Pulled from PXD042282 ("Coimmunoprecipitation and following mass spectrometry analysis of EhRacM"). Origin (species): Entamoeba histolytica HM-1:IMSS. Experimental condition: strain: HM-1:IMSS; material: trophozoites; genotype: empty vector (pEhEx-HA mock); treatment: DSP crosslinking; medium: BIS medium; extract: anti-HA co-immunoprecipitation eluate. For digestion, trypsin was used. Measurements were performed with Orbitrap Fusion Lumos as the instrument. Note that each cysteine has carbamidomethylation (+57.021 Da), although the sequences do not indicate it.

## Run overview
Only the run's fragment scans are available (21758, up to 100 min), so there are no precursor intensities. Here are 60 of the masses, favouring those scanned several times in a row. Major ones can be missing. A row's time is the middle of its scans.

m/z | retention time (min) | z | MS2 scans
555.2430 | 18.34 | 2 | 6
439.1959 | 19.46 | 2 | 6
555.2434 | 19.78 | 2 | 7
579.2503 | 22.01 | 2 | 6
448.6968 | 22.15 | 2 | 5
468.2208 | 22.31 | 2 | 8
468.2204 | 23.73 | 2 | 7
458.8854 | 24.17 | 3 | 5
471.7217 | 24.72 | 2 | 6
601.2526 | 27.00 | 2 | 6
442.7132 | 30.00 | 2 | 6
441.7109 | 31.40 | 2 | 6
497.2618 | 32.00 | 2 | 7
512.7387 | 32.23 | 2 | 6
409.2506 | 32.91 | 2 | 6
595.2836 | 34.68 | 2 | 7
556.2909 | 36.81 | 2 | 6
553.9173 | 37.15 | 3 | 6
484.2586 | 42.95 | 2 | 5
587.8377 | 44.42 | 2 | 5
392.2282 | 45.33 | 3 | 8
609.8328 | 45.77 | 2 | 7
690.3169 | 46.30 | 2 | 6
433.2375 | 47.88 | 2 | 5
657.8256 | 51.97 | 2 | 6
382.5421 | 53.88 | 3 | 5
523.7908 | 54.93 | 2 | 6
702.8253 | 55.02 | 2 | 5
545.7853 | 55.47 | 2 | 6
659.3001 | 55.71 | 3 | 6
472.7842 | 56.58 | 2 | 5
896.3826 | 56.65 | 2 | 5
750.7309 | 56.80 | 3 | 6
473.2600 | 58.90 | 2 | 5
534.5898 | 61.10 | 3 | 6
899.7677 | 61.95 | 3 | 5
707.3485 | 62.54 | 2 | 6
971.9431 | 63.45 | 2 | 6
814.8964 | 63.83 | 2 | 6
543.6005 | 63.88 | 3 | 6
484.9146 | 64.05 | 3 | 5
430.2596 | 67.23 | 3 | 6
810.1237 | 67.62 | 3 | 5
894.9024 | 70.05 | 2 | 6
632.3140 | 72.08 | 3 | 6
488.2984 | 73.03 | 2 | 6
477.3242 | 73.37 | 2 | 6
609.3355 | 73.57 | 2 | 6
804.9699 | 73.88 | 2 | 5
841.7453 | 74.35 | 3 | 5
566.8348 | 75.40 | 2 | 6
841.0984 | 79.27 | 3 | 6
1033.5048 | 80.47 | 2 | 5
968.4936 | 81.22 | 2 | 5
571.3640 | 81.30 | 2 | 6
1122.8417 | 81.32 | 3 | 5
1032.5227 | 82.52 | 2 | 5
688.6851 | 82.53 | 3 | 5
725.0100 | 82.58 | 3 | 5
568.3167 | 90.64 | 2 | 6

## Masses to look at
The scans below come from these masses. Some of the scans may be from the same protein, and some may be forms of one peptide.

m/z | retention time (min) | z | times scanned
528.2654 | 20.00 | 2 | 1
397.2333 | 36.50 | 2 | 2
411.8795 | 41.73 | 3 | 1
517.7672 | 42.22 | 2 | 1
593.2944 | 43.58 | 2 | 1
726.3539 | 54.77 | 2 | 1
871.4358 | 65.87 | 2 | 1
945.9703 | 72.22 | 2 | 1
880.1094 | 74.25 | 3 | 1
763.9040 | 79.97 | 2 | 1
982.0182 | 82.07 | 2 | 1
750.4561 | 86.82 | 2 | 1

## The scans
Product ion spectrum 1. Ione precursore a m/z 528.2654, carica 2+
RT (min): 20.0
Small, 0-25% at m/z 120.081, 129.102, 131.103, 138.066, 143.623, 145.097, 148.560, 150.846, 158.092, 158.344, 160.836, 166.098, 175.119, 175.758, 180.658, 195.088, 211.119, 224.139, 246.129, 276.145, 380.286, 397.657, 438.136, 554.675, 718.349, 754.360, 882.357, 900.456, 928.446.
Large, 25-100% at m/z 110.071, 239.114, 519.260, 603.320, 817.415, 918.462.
Peak labels:
m/z 175.119: y1
m/z 603.320: y6
m/z 718.349: y7
m/z 817.415: y8
m/z 918.462: y9
m/z 239.114: b2
m/z 158.092: y1-NH3
m/z 900.456: y9-H2O
m/z 211.119: a2
m/z 519.260: precursor-H2O++
m/z 110.071: imm. H
Putative IDs: {"HTVDGGSLNR": "99%"}
Source protein: Ras guanine nucleotide exchange factor, putative (EHI_023270, C4LUN8)

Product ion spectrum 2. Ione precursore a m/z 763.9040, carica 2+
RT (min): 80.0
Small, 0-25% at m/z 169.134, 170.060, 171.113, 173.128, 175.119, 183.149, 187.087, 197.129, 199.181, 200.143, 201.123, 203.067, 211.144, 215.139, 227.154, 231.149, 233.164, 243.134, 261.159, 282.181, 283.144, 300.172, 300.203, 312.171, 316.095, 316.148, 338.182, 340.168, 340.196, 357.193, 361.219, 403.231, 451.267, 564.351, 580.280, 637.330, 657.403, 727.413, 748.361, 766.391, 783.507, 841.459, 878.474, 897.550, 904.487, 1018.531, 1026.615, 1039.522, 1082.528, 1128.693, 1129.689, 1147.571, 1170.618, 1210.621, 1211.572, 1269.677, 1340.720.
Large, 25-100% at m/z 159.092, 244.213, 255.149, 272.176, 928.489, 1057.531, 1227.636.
Peak labels:
m/z 175.119: y1
m/z 338.182: y2
m/z 451.267: y3
m/z 564.351: y4
m/z 727.413: y5
m/z 841.459: y6
m/z 928.489: y7
m/z 1057.531: y8
m/z 1170.618: y9
m/z 1227.636: y10
m/z 1340.720: y11
m/z 300.172: b2
m/z 357.193: b3
m/z 1039.522: y8-H2O
m/z 1210.621: y10-NH3
m/z 272.176: a2
m/z 171.113: internal LG
m/z 215.139: internal LE-CO
m/z 243.134: internal LE
m/z 159.092: imm. W
Putative IDs: {"WLGLESNYLLYR": "99%"}
Source protein: Ras guanine nucleotide exchange factor, putative (EHI_023270, C4LUN8)
Further peaks fit a co-eluting peptide: SDIEGM[Oxidation]IQSFLDR, 2+, precursor 763.86. Ions: b2 203.067, b3 316.148, y3 403.231, y5 637.330, y7 878.474, y9 1082.528, y10 1211.572

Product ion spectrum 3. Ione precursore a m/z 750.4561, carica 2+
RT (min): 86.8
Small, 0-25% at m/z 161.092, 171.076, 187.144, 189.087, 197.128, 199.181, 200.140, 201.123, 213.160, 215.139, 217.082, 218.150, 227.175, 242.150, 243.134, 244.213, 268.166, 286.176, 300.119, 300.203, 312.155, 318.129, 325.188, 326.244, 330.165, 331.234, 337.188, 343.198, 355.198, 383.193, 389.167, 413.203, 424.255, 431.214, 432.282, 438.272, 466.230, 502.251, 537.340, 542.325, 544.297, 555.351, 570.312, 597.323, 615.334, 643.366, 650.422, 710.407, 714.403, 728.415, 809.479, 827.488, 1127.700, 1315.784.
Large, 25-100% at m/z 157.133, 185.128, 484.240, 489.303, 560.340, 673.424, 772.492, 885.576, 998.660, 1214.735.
Peak labels:
m/z 218.150: y2
m/z 331.234: y3
m/z 432.282: y4
m/z 489.303: y5
m/z 560.340: y6
m/z 673.424: y7
m/z 772.492: y8
m/z 885.576: y9
m/z 998.660: y10
m/z 1127.700: y11
m/z 1214.735: y12
m/z 1315.784: y13
m/z 185.128: b2
m/z 286.176: b3
m/z 502.251: b5
m/z 615.334: b6
m/z 728.415: b7
m/z 827.488: b8
m/z 200.140: y2-H2O
m/z 201.123: y2-NH3
m/z 542.325: y6-H2O
m/z 555.351: y11-H2O++
m/z 268.166: b3-H2O
m/z 355.198: b4-H2O
m/z 484.240: b5-H2O
m/z 597.323: b6-H2O
m/z 710.407: b7-H2O
m/z 809.479: b8-H2O
m/z 157.133: a2
m/z 161.092: internal TS-CO
m/z 171.076: internal TS-H2O
m/z 187.144: internal LT-CO
m/z 189.087: internal TS
m/z 197.128: internal LT-H2O
m/z 199.181: internal LI-CO
m/z 213.160: internal IV
m/z 215.139: internal LT
m/z 217.082: internal SE
m/z 227.175: internal LI
m/z 242.150: internal LAG
m/z 243.134: internal EL
m/z 300.119: internal TSE-H2O
m/z 312.155: internal SEL-H2O
m/z 318.129: internal TSE
m/z 326.244: internal LIV
m/z 330.165: internal SEL
m/z 343.198: internal LAGT
m/z 431.214: internal LTSE
Putative IDs: {"ALTSELIVLAGTIAK": "99%"}
Source protein: Ras guanine nucleotide exchange factor, putative (EHI_023270, C4LUN8)

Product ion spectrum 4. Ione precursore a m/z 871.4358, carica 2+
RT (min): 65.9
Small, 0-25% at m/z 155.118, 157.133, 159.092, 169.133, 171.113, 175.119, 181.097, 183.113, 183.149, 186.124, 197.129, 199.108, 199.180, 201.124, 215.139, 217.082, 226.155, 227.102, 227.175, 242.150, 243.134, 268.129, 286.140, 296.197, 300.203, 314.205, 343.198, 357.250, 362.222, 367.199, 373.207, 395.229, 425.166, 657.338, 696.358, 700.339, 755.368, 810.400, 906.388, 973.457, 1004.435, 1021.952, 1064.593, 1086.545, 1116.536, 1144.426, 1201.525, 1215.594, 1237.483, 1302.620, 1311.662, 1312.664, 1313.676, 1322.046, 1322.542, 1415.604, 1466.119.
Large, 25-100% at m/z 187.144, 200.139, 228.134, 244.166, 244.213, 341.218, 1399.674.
Peak labels:
m/z 395.229: y3
m/z 696.358: y6
m/z 810.400: y7
m/z 973.457: y8
m/z 1086.545: y9
m/z 1215.594: y10
m/z 1302.620: y11
m/z 1399.674: y12
m/z 700.339: y12++
m/z 215.139: b2
m/z 343.198: b3
m/z 755.368: y13-H2O++
m/z 197.129: b2-H2O
m/z 187.144: a2
Putative IDs: {"TIQPSELYNSDVFTK": "99%"}
Source protein: Ras guanine nucleotide exchange factor, putative (EHI_023270, C4LUN8)

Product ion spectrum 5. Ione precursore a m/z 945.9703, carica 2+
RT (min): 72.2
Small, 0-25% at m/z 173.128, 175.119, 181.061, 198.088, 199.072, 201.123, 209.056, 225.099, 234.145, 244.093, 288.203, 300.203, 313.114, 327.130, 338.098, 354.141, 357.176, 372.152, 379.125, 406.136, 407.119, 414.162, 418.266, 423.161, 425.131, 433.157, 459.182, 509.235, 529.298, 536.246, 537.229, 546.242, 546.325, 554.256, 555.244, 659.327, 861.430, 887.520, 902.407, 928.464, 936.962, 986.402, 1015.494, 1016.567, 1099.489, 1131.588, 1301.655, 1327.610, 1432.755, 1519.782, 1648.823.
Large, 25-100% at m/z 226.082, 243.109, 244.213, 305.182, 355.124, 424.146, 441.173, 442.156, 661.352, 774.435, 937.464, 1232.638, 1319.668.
Peak labels:
m/z 234.145: y2
m/z 305.182: y3
m/z 418.266: y4
m/z 546.325: y5
m/z 661.352: y6
m/z 774.435: y7
m/z 887.520: y8
m/z 1016.567: y9
m/z 1131.588: y10
m/z 1232.638: y11
m/z 1319.668: y12
m/z 1432.755: y13
m/z 1519.782: y14
m/z 1648.823: y15
m/z 243.109: b2
m/z 372.152: b3
m/z 459.182: b4
m/z 529.298: y5-NH3
m/z 1301.655: y12-H2O
m/z 225.099: b2-H2O
m/z 226.082: b2-NH3
m/z 354.141: b3-H2O
m/z 355.124: b3-NH3
m/z 441.173: b4-H2O
m/z 442.156: b4-NH3
m/z 554.256: b5-H2O
m/z 555.244: b5-NH3
m/z 986.402: b9-H2O
m/z 1099.489: b10-H2O
m/z 1327.610: b12-H2O
m/z 936.962: precursor-H2O++
m/z 937.464: precursor-NH3++
m/z 173.128: internal SI-CO
m/z 201.123: internal SI
m/z 244.093: internal NE
m/z 357.176: internal IDQ
m/z 433.157: internal STDE
Putative IDs: {"QNESISTDEIIDQLASK": "99%"}
Source protein: Ras guanine nucleotide exchange factor, putative (EHI_023270, C4LUN8)

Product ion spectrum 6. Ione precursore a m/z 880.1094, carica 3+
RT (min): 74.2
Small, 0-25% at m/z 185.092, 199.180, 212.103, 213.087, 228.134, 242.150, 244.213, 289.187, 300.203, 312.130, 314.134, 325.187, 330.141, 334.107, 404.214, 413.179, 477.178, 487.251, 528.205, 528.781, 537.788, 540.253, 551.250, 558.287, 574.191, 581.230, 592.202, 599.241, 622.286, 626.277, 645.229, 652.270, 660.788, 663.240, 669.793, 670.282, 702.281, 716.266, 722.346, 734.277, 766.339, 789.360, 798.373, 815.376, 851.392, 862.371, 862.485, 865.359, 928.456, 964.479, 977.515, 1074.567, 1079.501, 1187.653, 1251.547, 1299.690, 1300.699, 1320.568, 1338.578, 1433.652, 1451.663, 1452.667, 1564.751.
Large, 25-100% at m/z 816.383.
Peak labels:
m/z 862.485: y8
m/z 977.515: y9
m/z 1074.567: y10
m/z 537.788: y10++
m/z 1187.653: y11
m/z 228.134: b2
m/z 722.346: b6
m/z 851.392: b7
m/z 964.479: b8
m/z 1079.501: b9
m/z 540.253: b9++
m/z 1251.547: b11
m/z 626.277: b11++
m/z 1338.578: b12
m/z 669.793: b12++
m/z 1451.663: b13
m/z 1564.751: b14
m/z 528.781: y10-H2O++
m/z 1320.568: b12-H2O
m/z 660.788: b12-H2O++
m/z 1433.652: b13-H2O
m/z 314.134: internal PDT
m/z 1452.667: b13 M+1
Putative IDs: {"LNELHDELDGDSLIPDTSTAELLK": "90%"}
Source protein: Ras guanine nucleotide exchange factor, putative (EHI_023270, C4LUN8)

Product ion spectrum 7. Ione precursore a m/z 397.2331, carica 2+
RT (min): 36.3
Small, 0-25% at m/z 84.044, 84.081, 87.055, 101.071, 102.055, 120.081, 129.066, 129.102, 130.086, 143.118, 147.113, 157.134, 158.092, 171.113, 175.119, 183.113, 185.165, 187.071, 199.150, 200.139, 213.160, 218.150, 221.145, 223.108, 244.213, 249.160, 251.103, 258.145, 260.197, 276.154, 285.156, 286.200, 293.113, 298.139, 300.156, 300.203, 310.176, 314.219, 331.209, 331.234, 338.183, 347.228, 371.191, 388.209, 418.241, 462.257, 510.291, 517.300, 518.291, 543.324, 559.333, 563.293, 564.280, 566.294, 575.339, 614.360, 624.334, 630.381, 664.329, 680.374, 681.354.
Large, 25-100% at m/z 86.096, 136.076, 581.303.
Peak labels:
m/z 175.119: y1
m/z 331.209: y3
m/z 418.241: y4
m/z 581.303: y5
m/z 680.374: y6
m/z 213.160: b2
m/z 158.092: y1-NH3
m/z 563.293: y5-H2O
m/z 564.280: y5-NH3
m/z 185.165: a2
m/z 223.108: internal YS-CO
m/z 251.103: internal YS
m/z 86.096: imm. L/I
m/z 136.076: imm. Y
Putative IDs: {"IVYSVGR": "99%"}
Source protein: Chitin synthase export chaperone (EHI_126900, C4LWW6)

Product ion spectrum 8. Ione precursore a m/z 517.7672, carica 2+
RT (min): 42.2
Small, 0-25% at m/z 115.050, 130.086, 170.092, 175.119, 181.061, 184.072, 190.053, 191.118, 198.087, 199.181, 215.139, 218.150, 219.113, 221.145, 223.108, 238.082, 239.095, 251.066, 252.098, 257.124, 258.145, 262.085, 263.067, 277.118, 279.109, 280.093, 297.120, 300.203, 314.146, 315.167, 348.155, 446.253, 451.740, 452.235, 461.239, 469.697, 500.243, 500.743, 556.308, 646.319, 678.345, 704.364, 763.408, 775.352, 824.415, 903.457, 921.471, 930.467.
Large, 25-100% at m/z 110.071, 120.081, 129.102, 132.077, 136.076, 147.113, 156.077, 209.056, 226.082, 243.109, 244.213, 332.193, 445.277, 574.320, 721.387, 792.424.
Peak labels:
m/z 147.113: y1
m/z 218.150: y2
m/z 332.193: y3
m/z 445.277: y4
m/z 574.320: y5
m/z 721.387: y6
m/z 792.424: y7
m/z 243.109: b2
m/z 314.146: b3
m/z 129.102: y1-H2O
m/z 130.086: y1-NH3
m/z 315.167: y3-NH3
m/z 556.308: y5-H2O
m/z 704.364: y6-NH3
m/z 903.457: y8-NH3
m/z 451.740: y8-H2O++
m/z 452.235: y8-NH3++
m/z 226.082: b2-NH3
m/z 297.120: b3-NH3
m/z 191.118: internal AF-CO
m/z 219.113: internal AF
m/z 277.118: internal FE
m/z 348.155: internal AFE
m/z 461.239: internal AFEL
m/z 120.081: imm. F
Putative IDs: {"NQAFELNAK": "99%"}
Source protein: Chitin synthase export chaperone (EHI_126900, C4LWW6)

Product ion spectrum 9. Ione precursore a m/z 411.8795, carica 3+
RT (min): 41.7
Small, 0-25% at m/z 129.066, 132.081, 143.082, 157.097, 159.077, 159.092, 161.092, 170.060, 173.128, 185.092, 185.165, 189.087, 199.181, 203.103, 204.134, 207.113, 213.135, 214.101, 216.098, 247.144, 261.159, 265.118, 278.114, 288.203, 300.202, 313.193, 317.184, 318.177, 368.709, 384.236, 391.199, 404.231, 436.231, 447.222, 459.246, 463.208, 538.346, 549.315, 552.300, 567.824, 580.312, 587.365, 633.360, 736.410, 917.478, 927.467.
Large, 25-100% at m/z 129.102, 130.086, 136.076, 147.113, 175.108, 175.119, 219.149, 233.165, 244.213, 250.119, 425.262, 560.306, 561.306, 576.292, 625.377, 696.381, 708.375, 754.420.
Peak labels:
m/z 175.119: y1
m/z 288.203: y2
m/z 425.262: y3
m/z 213.135: y3++
m/z 538.346: y4
m/z 625.377: y5
m/z 313.193: y5++
m/z 754.420: y6
m/z 917.478: y7
m/z 459.246: y7++
m/z 203.103: b2
m/z 736.410: y6-H2O
m/z 368.709: y6-H2O++
m/z 185.092: b2-H2O
m/z 175.108: a2
m/z 136.076: imm. Y
Putative IDs: {"TTNYESIHLR": "99%"}
Source protein: Ras guanine nucleotide exchange factor, putative (EHI_023270, C4LUN8)

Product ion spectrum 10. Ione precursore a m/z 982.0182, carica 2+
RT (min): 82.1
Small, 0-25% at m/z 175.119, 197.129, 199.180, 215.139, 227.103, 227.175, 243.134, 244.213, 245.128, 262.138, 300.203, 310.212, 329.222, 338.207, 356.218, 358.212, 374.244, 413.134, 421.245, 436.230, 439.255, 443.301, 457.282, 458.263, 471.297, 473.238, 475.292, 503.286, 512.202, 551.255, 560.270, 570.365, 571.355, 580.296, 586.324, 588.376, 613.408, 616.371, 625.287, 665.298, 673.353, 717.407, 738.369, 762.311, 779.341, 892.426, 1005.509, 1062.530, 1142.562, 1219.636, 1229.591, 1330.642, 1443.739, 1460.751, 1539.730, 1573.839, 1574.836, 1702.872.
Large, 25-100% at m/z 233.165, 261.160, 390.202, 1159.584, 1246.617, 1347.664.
Peak labels:
m/z 175.119: y1
m/z 436.230: y3
m/z 551.255: y4
m/z 665.298: y5
m/z 779.341: y6
m/z 892.426: y7
m/z 1005.509: y8
m/z 1062.530: y9
m/z 1159.584: y10
m/z 580.296: y10++
m/z 1246.617: y11
m/z 1347.664: y12
m/z 1460.751: y13
m/z 1573.839: y14
m/z 1702.872: y15
m/z 261.160: b2
m/z 390.202: b3
m/z 503.286: b4
m/z 616.371: b5
m/z 762.311: y6-NH3
m/z 1142.562: y10-NH3
m/z 1229.591: y11-NH3
m/z 1330.642: y12-NH3
m/z 233.165: a2
m/z 475.292: a4
m/z 588.376: a5
m/z 197.129: internal LT-H2O
m/z 199.180: internal LL-CO
m/z 215.139: internal LT
m/z 227.175: internal LL
m/z 243.134: internal IE
m/z 338.207: internal IEL-H2O
m/z 356.218: internal IEL
m/z 1574.836: y14 M+1
Putative IDs: {"FIELLTSPGLINNDFNR": "99%"}
Source protein: Ras guanine nucleotide exchange factor, putative (EHI_023270, C4LUN8)

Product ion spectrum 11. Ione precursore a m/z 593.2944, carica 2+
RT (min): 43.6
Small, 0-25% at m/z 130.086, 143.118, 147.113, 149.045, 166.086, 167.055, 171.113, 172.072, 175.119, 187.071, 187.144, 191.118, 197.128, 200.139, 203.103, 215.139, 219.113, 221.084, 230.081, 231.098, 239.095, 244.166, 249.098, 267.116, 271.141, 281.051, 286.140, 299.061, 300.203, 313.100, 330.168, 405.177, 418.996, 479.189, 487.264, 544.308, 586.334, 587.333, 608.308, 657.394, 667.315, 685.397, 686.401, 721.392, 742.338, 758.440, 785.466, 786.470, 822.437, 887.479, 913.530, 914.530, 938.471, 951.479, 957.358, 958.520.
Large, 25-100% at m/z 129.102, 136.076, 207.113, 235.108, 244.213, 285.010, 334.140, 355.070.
Peak labels:
m/z 147.113: y1
m/z 608.308: y5
m/z 721.392: y6
m/z 822.437: y7
m/z 951.479: y8
m/z 235.108: b2
m/z 129.102: y1-H2O
m/z 130.086: y1-NH3
m/z 544.308: y5-CH4SO
m/z 657.394: y6-CH4SO
m/z 758.440: y7-CH4SO
m/z 887.479: y8-CH4SO
m/z 958.520: y9-CH4SO
m/z 207.113: a2
m/z 136.076: imm. Y
Putative IDs: {"YAETISNM[Oxidation]LK": "99%"}
Source protein: Ras guanine nucleotide exchange factor, putative (EHI_023270, C4LUN8)
Further peaks fit a co-eluting peptide: NGVQVVVGTPGR, 2+, precursor 591.83. Ions: b2 172.072, y1 175.119, b3 271.141, y5 487.264, y6 586.334, y7 685.397

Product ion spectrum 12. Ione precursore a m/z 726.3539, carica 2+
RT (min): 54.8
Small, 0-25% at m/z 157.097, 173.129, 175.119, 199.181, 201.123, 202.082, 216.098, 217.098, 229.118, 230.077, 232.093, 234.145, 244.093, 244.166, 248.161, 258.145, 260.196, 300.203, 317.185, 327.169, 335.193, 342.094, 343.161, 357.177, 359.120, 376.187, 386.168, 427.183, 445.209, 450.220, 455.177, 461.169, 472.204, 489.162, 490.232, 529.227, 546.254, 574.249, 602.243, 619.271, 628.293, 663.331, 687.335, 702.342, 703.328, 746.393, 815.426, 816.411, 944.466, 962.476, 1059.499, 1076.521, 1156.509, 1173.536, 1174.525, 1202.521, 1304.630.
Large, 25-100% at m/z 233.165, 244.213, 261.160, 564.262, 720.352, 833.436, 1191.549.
Peak labels:
m/z 248.161: y2
m/z 335.193: y3
m/z 450.220: y4
m/z 564.262: y5
m/z 663.331: y6
m/z 720.352: y7
m/z 833.436: y8
m/z 962.476: y9
m/z 1076.521: y10
m/z 1191.549: y11
m/z 1304.630: y12
m/z 261.160: b2
m/z 376.187: b3
m/z 490.232: b4
m/z 619.271: b5
m/z 317.185: y3-H2O
m/z 546.254: y5-H2O
m/z 702.342: y7-H2O
m/z 703.328: y7-NH3
m/z 815.426: y8-H2O
m/z 816.411: y8-NH3
m/z 944.466: y9-H2O
m/z 1059.499: y10-NH3
m/z 1173.536: y11-H2O
m/z 1174.525: y11-NH3
m/z 602.243: b5-NH3
m/z 233.165: a2
m/z 157.097: internal GV
m/z 201.123: internal LD-CO
m/z 202.082: internal DN-CO
m/z 216.098: internal NE-CO
m/z 229.118: internal LD
m/z 230.077: internal DN
m/z 244.093: internal NE
m/z 343.161: internal LDN
m/z 357.177: internal NEL
m/z 359.120: internal DNE
m/z 386.168: internal GVND
m/z 472.204: internal LDNE
Putative IDs: {"FLDNELGVNDSTK": "99%"}
Source protein: Ras guanine nucleotide exchange factor, putative (EHI_023270, C4LUN8)

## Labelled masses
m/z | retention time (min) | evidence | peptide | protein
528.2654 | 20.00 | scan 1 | HTVDGGSLNR | Ras guanine nucleotide exchange factor, putative (C4LUN8)
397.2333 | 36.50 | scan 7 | IVYSVGR | Chitin synthase export chaperone (C4LWW6)
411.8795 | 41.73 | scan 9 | TTNYESIHLR | Ras guanine nucleotide exchange factor, putative (C4LUN8)
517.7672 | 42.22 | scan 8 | NQAFELNAK | Chitin synthase export chaperone (C4LWW6)
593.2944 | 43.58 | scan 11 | YAETISNM[Oxidation]LK | Ras guanine nucleotide exchange factor, putative (C4LUN8)
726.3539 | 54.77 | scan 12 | FLDNELGVNDSTK | Ras guanine nucleotide exchange factor, putative (C4LUN8)
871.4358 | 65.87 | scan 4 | TIQPSELYNSDVFTK | Ras guanine nucleotide exchange factor, putative (C4LUN8)
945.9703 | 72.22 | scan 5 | QNESISTDEIIDQLASK | Ras guanine nucleotide exchange factor, putative (C4LUN8)
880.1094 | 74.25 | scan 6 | LNELHDELDGDSLIPDTSTAELLK | Ras guanine nucleotide exchange factor, putative (C4LUN8)
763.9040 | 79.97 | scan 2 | WLGLESNYLLYR | Ras guanine nucleotide exchange factor, putative (C4LUN8)
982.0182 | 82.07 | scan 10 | FIELLTSPGLINNDFNR | Ras guanine nucleotide exchange factor, putative (C4LUN8)
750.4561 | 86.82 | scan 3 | ALTSELIVLAGTIAK | Ras guanine nucleotide exchange factor, putative (C4LUN8)

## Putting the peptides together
- Scans 1, 2, 3, 4, 5, 6, 9, 10, 11 and 12: 10 peptides of Ras guanine nucleotide exchange factor, putative (EHI_023270, C4LUN8). These scans cover residues 142-202, 372-386, 493-519, 612-624, 686-700 and 797-808 of its 910 residues.
- Scans 7 and 8: 2 peptides of Chitin synthase export chaperone (EHI_126900, C4LWW6). These scans cover residues 29-35 and 42-50 of its 265 residues.